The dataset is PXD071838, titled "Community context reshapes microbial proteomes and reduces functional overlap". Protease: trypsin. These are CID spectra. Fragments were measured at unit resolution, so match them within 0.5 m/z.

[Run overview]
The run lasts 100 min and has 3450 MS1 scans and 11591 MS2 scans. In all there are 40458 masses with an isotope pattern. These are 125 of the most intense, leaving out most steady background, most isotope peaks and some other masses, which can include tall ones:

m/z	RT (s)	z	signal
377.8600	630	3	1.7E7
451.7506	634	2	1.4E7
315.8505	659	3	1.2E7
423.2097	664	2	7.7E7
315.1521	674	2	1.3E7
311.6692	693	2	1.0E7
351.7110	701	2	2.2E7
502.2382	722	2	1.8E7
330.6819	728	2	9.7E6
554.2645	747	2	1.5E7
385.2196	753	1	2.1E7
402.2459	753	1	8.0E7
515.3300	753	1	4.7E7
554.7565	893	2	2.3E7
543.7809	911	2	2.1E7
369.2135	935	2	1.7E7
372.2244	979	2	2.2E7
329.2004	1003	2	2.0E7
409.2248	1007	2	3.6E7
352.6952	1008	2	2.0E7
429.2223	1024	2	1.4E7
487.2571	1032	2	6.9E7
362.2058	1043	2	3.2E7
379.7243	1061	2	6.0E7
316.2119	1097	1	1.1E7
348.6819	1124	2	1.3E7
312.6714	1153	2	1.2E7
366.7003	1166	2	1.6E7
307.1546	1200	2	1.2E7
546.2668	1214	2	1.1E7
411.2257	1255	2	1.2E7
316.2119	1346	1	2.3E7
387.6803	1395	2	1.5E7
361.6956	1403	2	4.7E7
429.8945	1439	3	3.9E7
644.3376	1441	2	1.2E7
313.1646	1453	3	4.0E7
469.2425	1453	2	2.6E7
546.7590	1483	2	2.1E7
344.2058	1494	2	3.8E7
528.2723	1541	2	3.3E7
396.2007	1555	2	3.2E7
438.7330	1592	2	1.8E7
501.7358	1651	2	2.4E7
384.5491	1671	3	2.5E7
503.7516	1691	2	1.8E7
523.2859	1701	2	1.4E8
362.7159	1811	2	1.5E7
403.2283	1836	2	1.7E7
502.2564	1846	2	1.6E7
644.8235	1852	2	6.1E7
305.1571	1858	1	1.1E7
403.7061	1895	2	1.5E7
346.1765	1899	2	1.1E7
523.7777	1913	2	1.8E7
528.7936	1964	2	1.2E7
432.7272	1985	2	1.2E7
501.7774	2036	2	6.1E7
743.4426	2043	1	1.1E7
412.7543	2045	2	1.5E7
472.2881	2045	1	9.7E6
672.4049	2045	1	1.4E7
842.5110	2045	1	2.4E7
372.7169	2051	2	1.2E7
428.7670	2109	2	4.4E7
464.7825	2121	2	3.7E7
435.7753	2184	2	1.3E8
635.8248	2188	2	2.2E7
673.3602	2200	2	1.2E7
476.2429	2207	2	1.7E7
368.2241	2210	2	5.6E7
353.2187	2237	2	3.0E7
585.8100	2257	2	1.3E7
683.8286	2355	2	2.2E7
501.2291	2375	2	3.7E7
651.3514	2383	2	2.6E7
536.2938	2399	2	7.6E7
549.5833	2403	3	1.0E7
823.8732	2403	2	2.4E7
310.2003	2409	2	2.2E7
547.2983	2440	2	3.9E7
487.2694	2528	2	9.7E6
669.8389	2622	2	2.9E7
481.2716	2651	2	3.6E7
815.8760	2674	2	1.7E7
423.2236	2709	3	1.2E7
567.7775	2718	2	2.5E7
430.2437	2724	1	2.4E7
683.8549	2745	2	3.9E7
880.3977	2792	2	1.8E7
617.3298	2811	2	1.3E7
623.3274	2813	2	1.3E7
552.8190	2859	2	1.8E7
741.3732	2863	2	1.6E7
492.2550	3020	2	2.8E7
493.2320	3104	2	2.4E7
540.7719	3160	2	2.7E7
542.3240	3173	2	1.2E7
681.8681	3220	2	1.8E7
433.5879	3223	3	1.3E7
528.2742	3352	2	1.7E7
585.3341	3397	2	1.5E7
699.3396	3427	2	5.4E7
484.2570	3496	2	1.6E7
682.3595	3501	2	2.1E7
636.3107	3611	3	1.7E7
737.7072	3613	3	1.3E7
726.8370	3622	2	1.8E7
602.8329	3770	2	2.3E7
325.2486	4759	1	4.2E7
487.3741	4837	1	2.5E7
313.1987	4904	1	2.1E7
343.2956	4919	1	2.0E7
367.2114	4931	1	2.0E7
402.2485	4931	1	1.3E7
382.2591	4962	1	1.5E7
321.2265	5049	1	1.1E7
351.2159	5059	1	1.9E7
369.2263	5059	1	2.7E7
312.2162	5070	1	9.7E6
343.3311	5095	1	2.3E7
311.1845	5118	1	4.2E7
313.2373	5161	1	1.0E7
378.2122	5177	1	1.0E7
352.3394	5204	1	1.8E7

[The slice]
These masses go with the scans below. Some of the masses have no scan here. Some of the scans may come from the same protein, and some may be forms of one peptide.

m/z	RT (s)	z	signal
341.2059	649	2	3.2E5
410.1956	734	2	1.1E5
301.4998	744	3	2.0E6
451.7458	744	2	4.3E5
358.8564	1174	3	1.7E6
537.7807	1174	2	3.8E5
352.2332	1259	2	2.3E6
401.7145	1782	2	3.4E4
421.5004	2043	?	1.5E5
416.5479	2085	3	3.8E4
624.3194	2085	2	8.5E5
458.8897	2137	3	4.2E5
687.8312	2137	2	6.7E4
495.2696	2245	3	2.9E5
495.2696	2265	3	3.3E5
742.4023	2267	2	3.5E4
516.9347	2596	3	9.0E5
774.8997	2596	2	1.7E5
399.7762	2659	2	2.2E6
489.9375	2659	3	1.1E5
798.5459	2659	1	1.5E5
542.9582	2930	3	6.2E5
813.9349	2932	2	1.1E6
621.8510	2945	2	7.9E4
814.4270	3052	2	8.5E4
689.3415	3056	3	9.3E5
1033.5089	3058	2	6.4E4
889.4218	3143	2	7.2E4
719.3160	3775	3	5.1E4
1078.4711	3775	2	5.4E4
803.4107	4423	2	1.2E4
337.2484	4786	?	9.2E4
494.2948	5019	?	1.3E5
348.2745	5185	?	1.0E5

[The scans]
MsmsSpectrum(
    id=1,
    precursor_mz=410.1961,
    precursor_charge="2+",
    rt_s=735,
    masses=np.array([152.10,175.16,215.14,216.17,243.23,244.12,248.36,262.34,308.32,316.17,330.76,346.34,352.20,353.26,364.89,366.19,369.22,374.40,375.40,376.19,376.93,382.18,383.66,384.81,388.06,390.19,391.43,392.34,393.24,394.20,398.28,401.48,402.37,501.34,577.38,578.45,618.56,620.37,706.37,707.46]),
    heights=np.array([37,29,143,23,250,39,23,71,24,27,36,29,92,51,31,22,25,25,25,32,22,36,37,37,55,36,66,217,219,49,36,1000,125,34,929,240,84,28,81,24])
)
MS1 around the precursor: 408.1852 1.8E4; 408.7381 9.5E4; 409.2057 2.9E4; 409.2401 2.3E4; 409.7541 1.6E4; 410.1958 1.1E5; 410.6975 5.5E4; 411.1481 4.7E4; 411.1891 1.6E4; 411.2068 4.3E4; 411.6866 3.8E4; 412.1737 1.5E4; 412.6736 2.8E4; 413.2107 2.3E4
Putative peptide: unassigned

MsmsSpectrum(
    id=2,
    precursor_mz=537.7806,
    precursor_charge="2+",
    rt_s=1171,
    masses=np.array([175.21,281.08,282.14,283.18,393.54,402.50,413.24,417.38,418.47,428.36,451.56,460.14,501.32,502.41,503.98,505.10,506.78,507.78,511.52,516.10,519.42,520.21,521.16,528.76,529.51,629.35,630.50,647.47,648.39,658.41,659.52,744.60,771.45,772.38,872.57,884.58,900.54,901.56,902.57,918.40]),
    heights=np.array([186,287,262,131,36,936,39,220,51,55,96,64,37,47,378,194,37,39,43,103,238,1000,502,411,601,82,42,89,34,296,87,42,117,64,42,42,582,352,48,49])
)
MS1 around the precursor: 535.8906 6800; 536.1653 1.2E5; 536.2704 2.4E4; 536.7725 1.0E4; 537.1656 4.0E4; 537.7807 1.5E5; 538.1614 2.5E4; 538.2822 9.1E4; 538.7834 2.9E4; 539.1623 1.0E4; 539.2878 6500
Putative peptide: GVDRTEIER
Probability correct: 0.99
What each peak is: 175.21 y1; 402.50 y6++; 417.38 y3; 418.47 y3 isotope; 428.36 b4; 528.76 prec-H2O++; 629.35 y5-H2O; 647.47 y5; 648.39 y5 isotope; 658.41 b6; 659.52 b6 isotope; 771.45 b7; 772.38 b7 isotope; 872.57 a8; 900.54 b8; 901.56 b8 isotope

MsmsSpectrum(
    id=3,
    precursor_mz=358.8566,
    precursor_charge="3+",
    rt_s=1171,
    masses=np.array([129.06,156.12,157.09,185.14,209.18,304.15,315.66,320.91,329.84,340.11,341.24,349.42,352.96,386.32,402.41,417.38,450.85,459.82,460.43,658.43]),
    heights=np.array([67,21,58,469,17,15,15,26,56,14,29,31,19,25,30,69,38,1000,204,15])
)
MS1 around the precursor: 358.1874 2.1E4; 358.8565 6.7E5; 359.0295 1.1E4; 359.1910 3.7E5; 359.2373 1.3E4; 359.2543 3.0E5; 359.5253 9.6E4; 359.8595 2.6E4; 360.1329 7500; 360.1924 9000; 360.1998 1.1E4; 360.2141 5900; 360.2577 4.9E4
The same neutral mass as scan 2, in a different charge state and at about the same time. The peaks in common include that scan's b6, y3 and y6++.
Putative peptide: GVDRTEIER
Probability correct: 0.99
What each peak is: 129.06 a2; 320.91 b6-H2O++; 329.84 b6++; 386.32 b7++; 402.41 y6++; 417.38 y3; 459.82 y7++; 658.43 b6

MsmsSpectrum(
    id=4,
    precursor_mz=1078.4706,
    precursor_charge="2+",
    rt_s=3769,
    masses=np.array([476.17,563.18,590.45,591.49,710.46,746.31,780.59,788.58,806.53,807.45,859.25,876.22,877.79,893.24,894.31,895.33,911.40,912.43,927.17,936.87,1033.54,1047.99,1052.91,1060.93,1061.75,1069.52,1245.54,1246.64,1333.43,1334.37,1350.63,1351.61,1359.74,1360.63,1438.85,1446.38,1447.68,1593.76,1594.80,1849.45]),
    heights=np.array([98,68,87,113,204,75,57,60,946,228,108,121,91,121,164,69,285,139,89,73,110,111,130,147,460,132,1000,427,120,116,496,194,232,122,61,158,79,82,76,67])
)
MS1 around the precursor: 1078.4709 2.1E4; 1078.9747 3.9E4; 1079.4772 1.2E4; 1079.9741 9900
Putative peptide: VWNYFSNPDNISENDADR
Probability correct: 0.90
What each peak is: 476.17 y4; 563.18 b4; 590.45 y5; 710.46 b5; 780.59 b6-NH3; 806.53 y7; 807.45 y7 isotope; 894.31 b7-NH3; 895.33 b7-NH3 isotope; 911.40 b7; 912.43 b7 isotope; 927.17 y16-H2O++; 1033.54 y9; 1069.52 prec-H2O++; 1245.54 y11; 1246.64 y11 isotope; 1350.63 b11; 1351.61 b11 isotope; 1359.74 y12; 1360.63 y12 isotope; 1446.38 y13; 1593.76 y14; 1594.80 y14 isotope

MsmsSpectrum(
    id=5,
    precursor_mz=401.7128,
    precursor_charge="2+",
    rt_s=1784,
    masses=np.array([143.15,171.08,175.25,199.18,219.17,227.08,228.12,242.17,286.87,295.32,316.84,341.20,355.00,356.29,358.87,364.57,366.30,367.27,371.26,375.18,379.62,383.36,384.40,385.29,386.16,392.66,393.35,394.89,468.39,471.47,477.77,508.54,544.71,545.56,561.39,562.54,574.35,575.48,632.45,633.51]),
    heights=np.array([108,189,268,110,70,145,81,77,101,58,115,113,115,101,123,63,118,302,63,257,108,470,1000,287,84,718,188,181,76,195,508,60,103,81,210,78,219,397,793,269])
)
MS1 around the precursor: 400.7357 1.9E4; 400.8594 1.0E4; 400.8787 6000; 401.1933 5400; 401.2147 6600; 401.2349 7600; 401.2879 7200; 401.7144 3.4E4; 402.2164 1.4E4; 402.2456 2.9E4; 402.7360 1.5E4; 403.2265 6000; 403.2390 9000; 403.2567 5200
Putative peptide: unknown

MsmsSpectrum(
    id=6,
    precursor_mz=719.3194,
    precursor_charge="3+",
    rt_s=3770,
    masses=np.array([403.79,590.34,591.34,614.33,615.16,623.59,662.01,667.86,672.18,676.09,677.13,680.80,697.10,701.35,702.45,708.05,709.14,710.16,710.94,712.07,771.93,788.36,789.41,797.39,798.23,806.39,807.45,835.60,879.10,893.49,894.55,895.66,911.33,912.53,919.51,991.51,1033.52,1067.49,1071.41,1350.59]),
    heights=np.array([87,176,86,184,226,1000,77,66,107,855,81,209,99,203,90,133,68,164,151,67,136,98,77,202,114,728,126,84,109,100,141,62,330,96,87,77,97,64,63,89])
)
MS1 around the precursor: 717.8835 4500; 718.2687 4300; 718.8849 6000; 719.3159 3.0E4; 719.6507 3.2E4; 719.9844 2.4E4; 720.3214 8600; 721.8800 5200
Same neutral mass as scan 4, in a different charge state and at about the same time. Shared peaks include scan 4's b7, b11, y5, y7 and y9.
Putative peptide: VWNYFSNPDNISENDADR
Probability correct: 0.90
What each peak is: 403.79 y7++; 590.34 y5; 591.34 y5 isotope; 614.33 y11-H2O++; 623.59 y11++; 676.09 b11++; 701.35 y6-H2O; 702.45 y6-H2O isotope; 788.36 y7-H2O or y14-H2O++; 797.39 b6 or y14++; 806.39 y7; 807.45 y7 isotope; 879.10 y15++; 893.49 b7-H2O; 911.33 b7; 919.51 y8; 1033.52 y9; 1350.59 b11

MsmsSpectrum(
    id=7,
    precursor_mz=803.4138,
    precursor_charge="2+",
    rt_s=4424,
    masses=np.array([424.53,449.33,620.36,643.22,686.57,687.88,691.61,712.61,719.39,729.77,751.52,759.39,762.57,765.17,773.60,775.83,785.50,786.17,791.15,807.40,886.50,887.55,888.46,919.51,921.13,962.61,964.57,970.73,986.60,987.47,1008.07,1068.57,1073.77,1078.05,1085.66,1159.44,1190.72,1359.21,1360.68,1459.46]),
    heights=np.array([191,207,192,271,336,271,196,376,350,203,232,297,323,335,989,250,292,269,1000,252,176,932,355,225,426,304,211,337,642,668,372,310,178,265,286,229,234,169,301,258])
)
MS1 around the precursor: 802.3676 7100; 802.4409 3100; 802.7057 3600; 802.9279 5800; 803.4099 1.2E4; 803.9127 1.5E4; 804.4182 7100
Putative peptide: FPEFVVNPSDIVDK
Probability correct: 0.90
What each peak is: 620.36 b5; 719.39 b6; 773.60 y7; 887.55 y8; 888.46 y8 isotope; 986.60 y9; 1085.66 y10

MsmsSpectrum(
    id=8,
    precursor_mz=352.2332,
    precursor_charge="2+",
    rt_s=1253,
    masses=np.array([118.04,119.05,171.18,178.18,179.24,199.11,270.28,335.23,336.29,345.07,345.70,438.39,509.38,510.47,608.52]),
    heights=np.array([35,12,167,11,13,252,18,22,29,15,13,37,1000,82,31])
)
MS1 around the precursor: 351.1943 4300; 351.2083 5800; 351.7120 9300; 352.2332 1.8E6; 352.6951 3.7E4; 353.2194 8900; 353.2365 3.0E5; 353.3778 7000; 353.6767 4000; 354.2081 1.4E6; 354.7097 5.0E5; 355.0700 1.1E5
Putative peptide: unidentified

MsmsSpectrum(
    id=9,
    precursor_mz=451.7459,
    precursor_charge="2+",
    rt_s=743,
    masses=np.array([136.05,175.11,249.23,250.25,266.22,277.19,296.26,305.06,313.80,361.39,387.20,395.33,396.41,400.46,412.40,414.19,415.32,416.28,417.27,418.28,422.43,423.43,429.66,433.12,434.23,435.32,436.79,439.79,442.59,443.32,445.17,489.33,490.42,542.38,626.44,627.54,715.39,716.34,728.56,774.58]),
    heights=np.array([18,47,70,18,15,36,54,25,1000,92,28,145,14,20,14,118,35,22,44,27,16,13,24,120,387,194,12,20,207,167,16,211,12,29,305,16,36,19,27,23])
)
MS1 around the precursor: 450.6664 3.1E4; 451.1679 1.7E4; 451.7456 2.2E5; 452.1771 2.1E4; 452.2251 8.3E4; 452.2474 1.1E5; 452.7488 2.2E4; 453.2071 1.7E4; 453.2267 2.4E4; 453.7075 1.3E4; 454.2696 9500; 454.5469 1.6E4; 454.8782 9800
Putative peptide: LYHQSVR
Probability correct: 0.98
What each peak is: 175.11 y1; 249.23 a2; 277.19 b2; 313.80 y5++; 361.39 y3; 395.33 y6++; 414.19 b3; 415.32 b3 isotope; 442.59 prec-H2O++; 489.33 y4; 490.42 y4 isotope; 542.38 b4; 626.44 y5; 627.54 y5 isotope; 728.56 b6

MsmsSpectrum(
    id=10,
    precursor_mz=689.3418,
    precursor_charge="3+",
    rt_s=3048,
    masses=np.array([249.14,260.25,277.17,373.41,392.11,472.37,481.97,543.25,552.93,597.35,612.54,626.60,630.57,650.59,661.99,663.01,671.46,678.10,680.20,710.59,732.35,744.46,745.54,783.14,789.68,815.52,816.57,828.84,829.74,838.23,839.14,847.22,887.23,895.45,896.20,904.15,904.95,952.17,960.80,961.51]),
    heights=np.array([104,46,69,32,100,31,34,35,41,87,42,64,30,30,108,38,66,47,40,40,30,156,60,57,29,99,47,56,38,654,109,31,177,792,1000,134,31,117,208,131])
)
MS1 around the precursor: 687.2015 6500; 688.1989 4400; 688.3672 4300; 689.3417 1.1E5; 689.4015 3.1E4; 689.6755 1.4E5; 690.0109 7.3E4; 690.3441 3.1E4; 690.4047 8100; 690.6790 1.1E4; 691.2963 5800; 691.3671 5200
Putative peptide: YIDPDNKEEFANQELLK
Probability correct: 0.99
What each peak is: 249.14 a2; 260.25 y2; 277.17 b2; 373.41 y3; 392.11 b3; 481.97 y8++; 597.35 y15+++; 661.99 b11++; 744.46 y6; 745.54 y6 isotope; 815.52 y7; 816.57 y7 isotope; 838.23 y14++; 895.45 y15++; 904.15 b15++; 952.17 y16++; 960.80 b16++

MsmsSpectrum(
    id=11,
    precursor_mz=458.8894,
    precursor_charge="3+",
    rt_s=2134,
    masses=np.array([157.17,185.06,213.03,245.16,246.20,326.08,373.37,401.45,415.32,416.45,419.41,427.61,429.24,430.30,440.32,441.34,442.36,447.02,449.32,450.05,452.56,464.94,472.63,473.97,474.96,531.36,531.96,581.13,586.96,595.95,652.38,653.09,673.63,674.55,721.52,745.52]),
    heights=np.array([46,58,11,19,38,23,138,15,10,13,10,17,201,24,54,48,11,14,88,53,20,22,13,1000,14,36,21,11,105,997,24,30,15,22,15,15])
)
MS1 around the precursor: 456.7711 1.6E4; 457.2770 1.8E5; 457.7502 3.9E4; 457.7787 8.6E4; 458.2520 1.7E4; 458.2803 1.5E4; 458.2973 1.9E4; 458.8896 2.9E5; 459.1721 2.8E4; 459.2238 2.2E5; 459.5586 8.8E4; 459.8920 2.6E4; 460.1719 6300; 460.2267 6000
Putative peptide: ALEDPKSEWGDK
Probability correct: 0.90
What each peak is: 157.17 a2; 185.06 b2; 429.24 b4; 430.30 b4 isotope; 473.97 y8++; 531.36 y9++; 586.96 y10-H2O++; 595.95 y10++; 652.38 y11++

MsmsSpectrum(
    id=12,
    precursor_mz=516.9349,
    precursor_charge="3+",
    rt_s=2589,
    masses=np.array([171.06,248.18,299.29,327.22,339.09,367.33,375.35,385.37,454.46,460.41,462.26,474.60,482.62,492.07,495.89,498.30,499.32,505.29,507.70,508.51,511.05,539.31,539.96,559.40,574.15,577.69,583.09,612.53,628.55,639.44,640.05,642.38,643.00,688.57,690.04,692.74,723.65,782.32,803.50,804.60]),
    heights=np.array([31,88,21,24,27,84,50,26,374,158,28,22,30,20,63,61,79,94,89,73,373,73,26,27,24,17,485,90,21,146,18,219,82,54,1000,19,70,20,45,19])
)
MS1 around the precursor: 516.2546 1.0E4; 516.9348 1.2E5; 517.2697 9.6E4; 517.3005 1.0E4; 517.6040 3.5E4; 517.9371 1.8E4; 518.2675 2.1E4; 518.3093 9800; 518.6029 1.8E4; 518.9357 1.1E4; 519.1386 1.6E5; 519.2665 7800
Putative peptide: GITISSAHIEYETK
Probability correct: 0.99
What each peak is: 171.06 b2; 248.18 y2; 367.33 b4-H2O; 385.37 b4; 454.46 y12-H2O+++ or b5-H2O; 460.41 y7++ or y12+++; 495.89 y8++; 505.29 b10++; 511.05 prec-H2O+++; 539.31 y9++; 559.40 b6; 583.09 y10++; 639.44 y11++; 642.38 b12-H2O++; 690.04 y12++; 782.32 y6

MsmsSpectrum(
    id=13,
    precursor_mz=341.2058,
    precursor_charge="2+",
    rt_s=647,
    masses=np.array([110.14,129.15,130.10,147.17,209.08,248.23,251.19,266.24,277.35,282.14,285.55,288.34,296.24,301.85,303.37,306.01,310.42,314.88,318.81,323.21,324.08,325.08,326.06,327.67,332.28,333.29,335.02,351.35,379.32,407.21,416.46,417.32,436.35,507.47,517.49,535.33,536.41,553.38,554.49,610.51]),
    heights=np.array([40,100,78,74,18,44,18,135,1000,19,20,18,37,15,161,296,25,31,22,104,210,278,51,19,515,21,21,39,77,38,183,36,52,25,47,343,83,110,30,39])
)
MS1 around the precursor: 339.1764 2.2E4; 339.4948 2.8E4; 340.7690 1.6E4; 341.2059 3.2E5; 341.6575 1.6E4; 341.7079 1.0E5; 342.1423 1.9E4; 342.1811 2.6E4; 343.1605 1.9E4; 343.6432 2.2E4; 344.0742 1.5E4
Putative peptide: AGHLGVK
Probability correct: 0.85
What each peak is: 110.14 Imm-H; 129.15 b2; 147.17 y1; 248.23 b3-H2O; 266.24 b3; 277.35 y5++; 303.37 y3; 306.01 y6++; 332.28 prec-H2O++; 351.35 a4; 379.32 b4; 416.46 y4; 417.32 y4 isotope; 436.35 b5; 517.49 b6-H2O; 535.33 b6; 553.38 y5; 554.49 y5 isotope; 610.51 y6

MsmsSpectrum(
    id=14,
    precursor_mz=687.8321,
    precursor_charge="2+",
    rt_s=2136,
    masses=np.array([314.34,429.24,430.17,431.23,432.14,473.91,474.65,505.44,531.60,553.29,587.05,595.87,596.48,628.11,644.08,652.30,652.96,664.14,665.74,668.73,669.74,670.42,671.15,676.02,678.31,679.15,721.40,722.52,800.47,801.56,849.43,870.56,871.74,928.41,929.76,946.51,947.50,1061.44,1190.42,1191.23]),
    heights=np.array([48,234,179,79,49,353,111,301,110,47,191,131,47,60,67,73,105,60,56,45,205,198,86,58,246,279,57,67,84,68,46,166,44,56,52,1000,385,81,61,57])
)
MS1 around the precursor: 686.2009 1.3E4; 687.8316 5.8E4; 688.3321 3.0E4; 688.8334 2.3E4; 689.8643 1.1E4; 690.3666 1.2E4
Same neutral mass as scan 11, at another charge and at about the same time. The peaks in common include scan 11's b4, y8++, y9++, y10++ and y11++.
Putative peptide: ALEDPKSEWGDK
Probability correct: 0.99
What each peak is: 314.34 b3; 429.24 b4; 473.91 y8++; 505.44 y4; 531.60 y9++; 587.05 y10-H2O++; 595.87 y10++; 652.30 y11++; 679.15 prec-H2O++; 721.40 y6; 849.43 y7; 870.56 b8; 871.74 b8 isotope; 928.41 y8-H2O; 946.51 y8; 947.50 y8 isotope; 1061.44 y9; 1190.42 y10; 1191.23 y10 isotope

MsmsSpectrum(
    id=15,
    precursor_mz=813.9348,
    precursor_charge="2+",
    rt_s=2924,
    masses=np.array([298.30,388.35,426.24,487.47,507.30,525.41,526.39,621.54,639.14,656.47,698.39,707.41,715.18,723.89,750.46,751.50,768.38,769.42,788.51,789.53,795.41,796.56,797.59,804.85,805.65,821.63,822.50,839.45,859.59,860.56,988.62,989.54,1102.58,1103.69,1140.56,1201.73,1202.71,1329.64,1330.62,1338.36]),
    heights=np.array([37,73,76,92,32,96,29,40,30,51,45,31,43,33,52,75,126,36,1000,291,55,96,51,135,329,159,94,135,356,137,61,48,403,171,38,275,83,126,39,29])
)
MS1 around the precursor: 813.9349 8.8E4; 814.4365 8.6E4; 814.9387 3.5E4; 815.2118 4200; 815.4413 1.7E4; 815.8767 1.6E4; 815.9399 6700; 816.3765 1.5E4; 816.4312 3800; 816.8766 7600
Putative peptide: TPVQVNEAPGFVVNR
Probability correct: 0.99
What each peak is: 298.30 b3; 388.35 y3; 426.24 b4; 487.47 y4; 507.30 b5-H2O; 525.41 b5; 526.39 b5 isotope; 621.54 b6-H2O; 656.47 y12-H2O++; 715.18 y13++; 750.46 b7-H2O; 751.50 b7-NH3; 768.38 b7; 769.42 b7 isotope; 788.51 y7; 789.53 y7 isotope; 804.85 prec-H2O++; 821.63 b8-H2O; 839.45 b8; 859.59 y8; 860.56 y8 isotope; 988.62 y9; 989.54 y9 isotope; 1102.58 y10; 1103.69 y10 isotope; 1140.56 b11; 1201.73 y11; 1202.71 y11 isotope; 1329.64 y12; 1330.62 y12 isotope

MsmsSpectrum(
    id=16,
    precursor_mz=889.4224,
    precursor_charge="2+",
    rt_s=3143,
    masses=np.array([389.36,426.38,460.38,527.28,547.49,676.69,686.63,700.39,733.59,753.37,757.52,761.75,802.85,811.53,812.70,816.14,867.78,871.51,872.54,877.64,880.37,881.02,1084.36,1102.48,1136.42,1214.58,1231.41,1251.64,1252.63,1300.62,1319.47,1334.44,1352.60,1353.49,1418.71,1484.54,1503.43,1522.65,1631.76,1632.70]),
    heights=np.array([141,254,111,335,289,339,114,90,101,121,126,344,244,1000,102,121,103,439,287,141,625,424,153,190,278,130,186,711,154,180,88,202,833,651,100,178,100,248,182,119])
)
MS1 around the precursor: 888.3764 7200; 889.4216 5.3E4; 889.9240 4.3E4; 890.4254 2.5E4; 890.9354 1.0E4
Putative peptide: GVVGLTDDDTQ(deam)ESALEK
Probability correct: 0.95
What each peak is: 389.36 y3; 426.38 b5; 460.38 y4; 527.28 b6; 547.49 y5; 676.69 y12++ or y6; 733.59 y13++; 757.52 b8; 761.75 y14++; 811.53 y15++; 880.37 prec-H2O++; 1084.36 b11-H2O; 1102.48 b11; 1136.42 y10; 1214.58 b12-NH3; 1231.41 b12; 1251.64 y11; 1252.63 y11 isotope; 1300.62 b13-H2O; 1352.60 y12; 1353.49 y12 isotope; 1522.65 y14; 1631.76 b16; 1632.70 b16 isotope

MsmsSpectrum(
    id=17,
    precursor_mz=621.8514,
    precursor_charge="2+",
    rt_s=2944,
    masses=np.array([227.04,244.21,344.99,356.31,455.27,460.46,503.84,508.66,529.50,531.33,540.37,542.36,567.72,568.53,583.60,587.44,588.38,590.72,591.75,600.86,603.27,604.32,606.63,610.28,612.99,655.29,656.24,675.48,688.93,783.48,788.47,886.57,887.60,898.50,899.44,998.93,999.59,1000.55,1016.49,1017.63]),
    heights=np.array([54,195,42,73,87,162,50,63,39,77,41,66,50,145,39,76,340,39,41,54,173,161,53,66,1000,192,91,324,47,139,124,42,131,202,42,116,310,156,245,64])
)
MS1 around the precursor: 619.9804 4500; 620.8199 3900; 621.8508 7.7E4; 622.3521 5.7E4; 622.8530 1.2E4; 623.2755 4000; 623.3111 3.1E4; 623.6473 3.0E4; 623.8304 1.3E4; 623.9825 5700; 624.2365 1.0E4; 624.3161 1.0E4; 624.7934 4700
Putative peptide: LIEVISGAN(deam)TPK
Probability correct: 0.99
What each peak is: 244.21 y2; 356.31 b3; 455.27 b4; 460.46 y4; 531.33 y5; 540.37 a5; 568.53 b5; 588.38 y6; 612.99 prec-H2O++; 675.48 y7; 783.48 b8; 788.47 y8; 887.60 y9; 898.50 b9; 899.44 b9 isotope; 999.59 b10; 1000.55 b10 isotope; 1016.49 y10; 1017.63 y10 isotope

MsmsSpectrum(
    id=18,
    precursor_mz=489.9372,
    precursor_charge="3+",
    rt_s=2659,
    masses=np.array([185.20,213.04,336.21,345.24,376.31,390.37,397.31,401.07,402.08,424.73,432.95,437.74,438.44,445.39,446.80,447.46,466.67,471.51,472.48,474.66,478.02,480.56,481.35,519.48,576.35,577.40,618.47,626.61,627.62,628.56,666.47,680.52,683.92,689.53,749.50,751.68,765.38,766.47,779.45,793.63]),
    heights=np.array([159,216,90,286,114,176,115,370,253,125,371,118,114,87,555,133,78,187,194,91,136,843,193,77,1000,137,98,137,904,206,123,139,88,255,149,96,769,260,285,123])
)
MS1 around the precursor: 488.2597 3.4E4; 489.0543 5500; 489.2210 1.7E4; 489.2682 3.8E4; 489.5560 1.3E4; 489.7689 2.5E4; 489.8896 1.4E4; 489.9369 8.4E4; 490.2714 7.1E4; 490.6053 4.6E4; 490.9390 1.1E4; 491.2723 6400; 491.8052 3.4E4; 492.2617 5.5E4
Putative peptide: LVHQGMILGSN(deam)GIK
Probability correct: 0.75
What each peak is: 185.20 a2; 213.04 b2; 345.24 y7++; 390.37 b7++; 446.80 b8++; 576.35 y6; 577.40 y6 isotope; 666.47 b6; 689.53 y7; 779.45 b7

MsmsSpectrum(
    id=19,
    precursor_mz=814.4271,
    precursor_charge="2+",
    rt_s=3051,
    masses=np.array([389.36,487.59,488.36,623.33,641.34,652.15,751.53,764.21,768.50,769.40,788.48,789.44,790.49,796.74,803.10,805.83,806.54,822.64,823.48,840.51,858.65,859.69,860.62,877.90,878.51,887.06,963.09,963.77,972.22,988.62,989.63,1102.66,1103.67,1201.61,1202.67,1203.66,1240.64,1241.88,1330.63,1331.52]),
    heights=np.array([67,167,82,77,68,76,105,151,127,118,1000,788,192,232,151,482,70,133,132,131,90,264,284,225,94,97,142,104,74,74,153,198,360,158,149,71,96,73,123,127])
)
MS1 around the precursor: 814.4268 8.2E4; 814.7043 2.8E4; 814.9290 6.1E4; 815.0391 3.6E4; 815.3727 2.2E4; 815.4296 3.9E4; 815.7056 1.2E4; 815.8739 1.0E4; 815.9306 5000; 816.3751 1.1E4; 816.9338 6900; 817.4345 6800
Compared with scan 15, the neutral mass is about 0.98 Da heavier. The peaks in common include that scan's y4, y7, y8, y9, y10 and y11.
Putative peptide: TPVQ(deam)VNEAPGFVVNR
Probability correct: 0.50
Could also be: TPVQVN(deam)EAPGFVVNR [0.45]
The peaks do not settle the modification site.
What each peak is, taking the likeliest candidate: 487.59 y4; 623.33 b6-NH3; 751.53 b7-H2O; 764.21 y14++; 788.48 y7; 805.83 prec-H2O++; 840.51 b8; 859.69 y8; 988.62 y9; 1102.66 y10; 1201.61 y11; 1202.67 y11 isotope; 1240.64 b12; 1330.63 y12; 1331.52 y12 isotope

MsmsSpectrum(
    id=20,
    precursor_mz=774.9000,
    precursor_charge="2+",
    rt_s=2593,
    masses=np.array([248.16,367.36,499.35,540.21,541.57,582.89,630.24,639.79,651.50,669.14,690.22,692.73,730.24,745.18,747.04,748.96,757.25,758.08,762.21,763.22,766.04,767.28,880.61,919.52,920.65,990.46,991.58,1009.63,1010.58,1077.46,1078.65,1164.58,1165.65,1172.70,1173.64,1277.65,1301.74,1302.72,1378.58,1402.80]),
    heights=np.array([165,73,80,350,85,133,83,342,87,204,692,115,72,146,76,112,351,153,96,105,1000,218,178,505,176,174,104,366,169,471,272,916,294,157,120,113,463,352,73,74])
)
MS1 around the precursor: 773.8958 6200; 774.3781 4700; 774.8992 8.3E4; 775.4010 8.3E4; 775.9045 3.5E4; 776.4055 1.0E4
The same neutral mass as scan 12, in a different charge state and at about the same time. Shared peaks include that scan's y2, y10++, y11++ and y12++.
Putative peptide: GITISSAHIEYETK
Probability correct: 0.99
What each peak is: 248.16 y2; 367.36 b4-H2O; 540.21 y4; 582.89 y10++; 630.24 b7; 639.79 y11++; 651.50 b12++ or y5-H2O; 669.14 y5; 690.22 y12++; 766.04 prec-H2O++; 880.61 b9; 919.52 y7; 920.65 y7 isotope; 990.46 y8; 1009.63 b10; 1010.58 b10 isotope; 1077.46 y9; 1078.65 y9 isotope; 1164.58 y10; 1165.65 y10 isotope; 1172.70 b11; 1173.64 b11 isotope; 1277.65 y11; 1301.74 b12; 1302.72 b12 isotope; 1378.58 y12; 1402.80 b13

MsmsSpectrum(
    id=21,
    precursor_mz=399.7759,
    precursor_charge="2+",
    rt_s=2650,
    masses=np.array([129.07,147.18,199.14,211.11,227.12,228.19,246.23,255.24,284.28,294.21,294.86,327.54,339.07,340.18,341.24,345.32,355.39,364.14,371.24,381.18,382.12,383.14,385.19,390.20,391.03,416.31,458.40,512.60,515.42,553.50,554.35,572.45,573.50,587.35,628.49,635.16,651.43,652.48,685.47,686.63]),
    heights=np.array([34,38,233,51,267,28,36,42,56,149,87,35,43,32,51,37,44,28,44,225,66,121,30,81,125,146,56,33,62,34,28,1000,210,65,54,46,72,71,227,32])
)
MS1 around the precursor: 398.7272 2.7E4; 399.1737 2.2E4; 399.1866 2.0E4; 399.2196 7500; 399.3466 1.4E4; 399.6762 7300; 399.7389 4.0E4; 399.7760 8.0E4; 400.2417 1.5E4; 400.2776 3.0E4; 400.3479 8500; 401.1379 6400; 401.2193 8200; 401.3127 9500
Putative peptide: ILNIVVK
Probability correct: 0.99
What each peak is: 129.07 y1-H2O; 147.18 y1; 199.14 a2; 227.12 b2; 246.23 y2; 341.24 b3; 345.32 y3; 391.03 prec-H2O++; 458.40 y4; 553.50 b5; 572.45 y5; 573.50 y5 isotope; 652.48 b6; 685.47 y6; 686.63 y6 isotope

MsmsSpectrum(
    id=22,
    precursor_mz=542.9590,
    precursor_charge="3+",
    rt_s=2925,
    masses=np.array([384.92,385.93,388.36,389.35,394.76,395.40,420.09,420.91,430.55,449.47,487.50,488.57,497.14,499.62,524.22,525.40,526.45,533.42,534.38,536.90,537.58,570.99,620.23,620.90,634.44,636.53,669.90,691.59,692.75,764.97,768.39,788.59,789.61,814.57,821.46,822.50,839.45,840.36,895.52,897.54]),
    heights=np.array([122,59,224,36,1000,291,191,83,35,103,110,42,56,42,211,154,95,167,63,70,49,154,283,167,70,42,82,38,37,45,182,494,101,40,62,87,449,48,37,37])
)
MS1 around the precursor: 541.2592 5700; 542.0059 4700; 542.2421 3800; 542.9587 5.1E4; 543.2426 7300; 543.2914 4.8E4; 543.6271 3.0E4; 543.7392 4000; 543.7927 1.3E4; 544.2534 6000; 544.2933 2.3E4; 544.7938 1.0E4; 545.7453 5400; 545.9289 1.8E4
The same neutral mass as scan 15, at another charge and at about the same time. Shared peaks include that scan's b7, b8, y3, y4 and y7.
Putative peptide: TPVQVNEAPGFVVNR
Probability correct: 0.99
What each peak is: 384.92 b7++; 388.36 y3; 389.35 y3 isotope; 394.76 y7++; 430.55 y8++; 487.50 y4; 488.57 y4 isotope; 570.99 b11++; 620.23 b12++; 634.44 y5; 669.90 b13++; 691.59 y6; 768.39 b7; 788.59 y7; 789.61 y7 isotope; 821.46 b8-H2O; 839.45 b8; 840.36 b8 isotope

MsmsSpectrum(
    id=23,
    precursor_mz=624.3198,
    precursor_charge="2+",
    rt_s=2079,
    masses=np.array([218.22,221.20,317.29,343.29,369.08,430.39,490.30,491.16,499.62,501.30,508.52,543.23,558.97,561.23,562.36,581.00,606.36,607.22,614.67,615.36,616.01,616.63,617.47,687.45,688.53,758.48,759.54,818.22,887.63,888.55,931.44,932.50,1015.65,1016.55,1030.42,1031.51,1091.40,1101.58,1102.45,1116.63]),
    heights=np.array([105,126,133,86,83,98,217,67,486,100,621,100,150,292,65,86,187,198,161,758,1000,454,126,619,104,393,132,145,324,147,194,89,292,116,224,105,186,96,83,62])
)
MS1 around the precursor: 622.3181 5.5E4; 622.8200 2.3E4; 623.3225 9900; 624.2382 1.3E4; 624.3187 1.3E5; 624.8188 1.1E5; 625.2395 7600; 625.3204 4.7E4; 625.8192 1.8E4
Putative peptide: MTQEAADAIVAK
Probability correct: 0.99
What each peak is: 218.22 y2; 317.29 y3; 343.29 b3-H2O; 430.39 y4; 490.30 b4; 491.16 b4 isotope; 501.30 y5; 508.52 y10++; 543.23 b5-H2O; 558.97 y11++; 561.23 b5; 562.36 b5 isotope; 615.36 prec-H2O++; 616.63 y6; 617.47 y6 isotope; 687.45 y7; 688.53 y7 isotope; 758.48 y8; 759.54 y8 isotope; 818.22 b8; 887.63 y9; 888.55 y9 isotope; 931.44 b9; 932.50 b9 isotope; 1015.65 y10; 1016.55 y10 isotope; 1030.42 b10; 1031.51 b10 isotope; 1101.58 b11; 1102.45 b11 isotope; 1116.63 y11

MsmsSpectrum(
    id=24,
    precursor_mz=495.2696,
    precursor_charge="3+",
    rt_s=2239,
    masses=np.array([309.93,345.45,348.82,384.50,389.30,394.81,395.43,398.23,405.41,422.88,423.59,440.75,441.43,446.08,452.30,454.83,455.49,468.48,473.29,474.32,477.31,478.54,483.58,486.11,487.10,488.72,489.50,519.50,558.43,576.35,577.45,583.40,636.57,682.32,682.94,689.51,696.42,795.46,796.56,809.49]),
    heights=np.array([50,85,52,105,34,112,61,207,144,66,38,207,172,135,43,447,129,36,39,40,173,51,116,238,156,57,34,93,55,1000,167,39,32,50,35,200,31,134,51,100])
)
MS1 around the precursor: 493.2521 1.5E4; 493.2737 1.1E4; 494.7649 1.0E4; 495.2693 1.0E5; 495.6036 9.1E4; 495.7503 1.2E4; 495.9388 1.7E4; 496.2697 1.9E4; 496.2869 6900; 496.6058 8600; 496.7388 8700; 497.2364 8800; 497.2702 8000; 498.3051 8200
Putative peptide: LVHQGM(ox)ILGSN(deam)GIK
Probability correct: 0.80
What each peak is: 345.45 y7++; 398.23 b7++; 446.08 b8-H2O++; 454.83 b8++; 483.58 b9++; 519.50 y5; 558.43 y6-H2O; 576.35 y6; 577.45 y6 isotope; 636.57 y12++; 682.32 b6; 689.51 y7; 795.46 b7; 796.56 b7 isotope

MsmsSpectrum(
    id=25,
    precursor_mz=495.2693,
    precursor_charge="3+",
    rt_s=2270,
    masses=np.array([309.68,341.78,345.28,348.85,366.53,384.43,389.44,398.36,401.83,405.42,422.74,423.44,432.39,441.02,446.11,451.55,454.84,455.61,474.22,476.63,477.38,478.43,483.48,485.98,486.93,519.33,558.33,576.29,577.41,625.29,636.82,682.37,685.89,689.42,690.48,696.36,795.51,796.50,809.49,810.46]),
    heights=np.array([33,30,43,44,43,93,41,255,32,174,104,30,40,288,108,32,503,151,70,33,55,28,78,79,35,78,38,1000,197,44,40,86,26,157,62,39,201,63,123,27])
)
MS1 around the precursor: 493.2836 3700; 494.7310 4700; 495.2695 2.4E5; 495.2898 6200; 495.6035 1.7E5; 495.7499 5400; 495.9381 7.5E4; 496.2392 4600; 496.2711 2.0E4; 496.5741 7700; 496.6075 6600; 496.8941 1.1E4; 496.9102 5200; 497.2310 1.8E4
Putative peptide: LVHQGM(ox)ILGSN(deam)GIK
Probability correct: 0.95
What each peak is: 345.28 y7++; 398.36 b7++; 401.83 y8++; 432.39 y4; 454.84 b8++; 483.48 b9++; 519.33 y5; 558.33 y6-H2O; 576.29 y6; 577.41 y6 isotope; 682.37 b6; 685.89 y13++; 689.42 y7; 690.48 y7 isotope; 795.51 b7; 796.50 b7 isotope

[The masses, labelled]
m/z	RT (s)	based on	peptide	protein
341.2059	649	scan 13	AGHLGVK	3-hydroxybutyryl-CoA dehydrogenase (A0A1M6DHA0)
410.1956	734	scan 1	unassigned	-
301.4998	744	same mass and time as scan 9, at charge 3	LYHQSVR	leuS
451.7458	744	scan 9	LYHQSVR	leuS
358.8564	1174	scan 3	GVDRTEIER	tuf
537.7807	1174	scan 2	GVDRTEIER	tuf
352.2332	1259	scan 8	unassigned	-
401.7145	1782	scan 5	unassigned	-
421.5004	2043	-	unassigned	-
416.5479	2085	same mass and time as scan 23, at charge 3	MTQEAADAIVAK	3-hydroxybutyryl-CoA dehydrogenase (A0A1M6DHA0)
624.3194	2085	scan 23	MTQEAADAIVAK	3-hydroxybutyryl-CoA dehydrogenase (A0A1M6DHA0)
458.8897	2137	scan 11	ALEDPKSEWGDK	tuf
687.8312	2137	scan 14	ALEDPKSEWGDK	tuf
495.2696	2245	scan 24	LVHQGM(ox)ILGSN(deam)GIK (uncertain)	leuS, if the peptide is right
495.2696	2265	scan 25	LVHQGM(ox)ILGSN(deam)GIK	leuS
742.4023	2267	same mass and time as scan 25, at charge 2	LVHQGM(ox)ILGSN(deam)GIK	leuS
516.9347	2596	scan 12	GITISSAHIEYETK	tuf
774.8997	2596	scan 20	GITISSAHIEYETK	tuf
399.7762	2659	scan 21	ILNIVVK	leuS
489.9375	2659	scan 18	LVHQGMILGSN(deam)GIK (uncertain)	leuS, if the peptide is right
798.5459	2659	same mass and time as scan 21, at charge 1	ILNIVVK	leuS
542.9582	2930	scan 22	TPVQVNEAPGFVVNR	3-hydroxybutyryl-CoA dehydrogenase (A0A1M6DHA0)
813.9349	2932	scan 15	TPVQVNEAPGFVVNR	3-hydroxybutyryl-CoA dehydrogenase (A0A1M6DHA0)
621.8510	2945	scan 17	LIEVISGAN(deam)TPK	3-hydroxybutyryl-CoA dehydrogenase (A0A1M6DHA0)
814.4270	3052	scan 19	TPVQ(deam)VNEAPGFVVNR (site uncertain)	3-hydroxybutyryl-CoA dehydrogenase (A0A1M6DHA0)
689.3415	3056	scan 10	YIDPDNKEEFANQELLK	leuS
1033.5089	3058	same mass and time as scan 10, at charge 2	YIDPDNKEEFANQELLK	leuS
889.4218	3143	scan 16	GVVGLTDDDTQ(deam)ESALEK	leuS
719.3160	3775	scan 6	VWNYFSNPDNISENDADR	leuS
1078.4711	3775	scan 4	VWNYFSNPDNISENDADR	leuS
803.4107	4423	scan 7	FPEFVVNPSDIVDK	leuS
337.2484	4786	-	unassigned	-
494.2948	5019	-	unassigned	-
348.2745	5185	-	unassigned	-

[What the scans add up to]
- Scans 2, 3, 11, 12, 14 and 20: 3 peptides of Elongation factor Tu (tuf, A0A1M5ZS90, Butyrivibrio fibrisolvens). These scans cover residues 60-73, 178-189 and 283-291 of its 396 residues.
- Scans 4, 6, 7, 9, 10, 16, 21 and 25: 7 peptides of Leucine--tRNA ligase (leuS, A0A1M6BID4, Butyrivibrio fibrisolvens). These scans cover residues 508-524, 568-581, 586-599, 636-653, 657-663, 756-772 and 798-804 of its 804 residues. Scans 18 and 24 may belong here too.
- Scans 13, 15, 17, 19, 22 and 23: 4 peptides of 3-hydroxybutyryl-CoA dehydrogenase (SAMN02745229_03521, A0A1M6DHA0, Butyrivibrio fibrisolvens). These scans cover residues 58-69, 148-159, 175-189 and 266-272 of its 292 residues.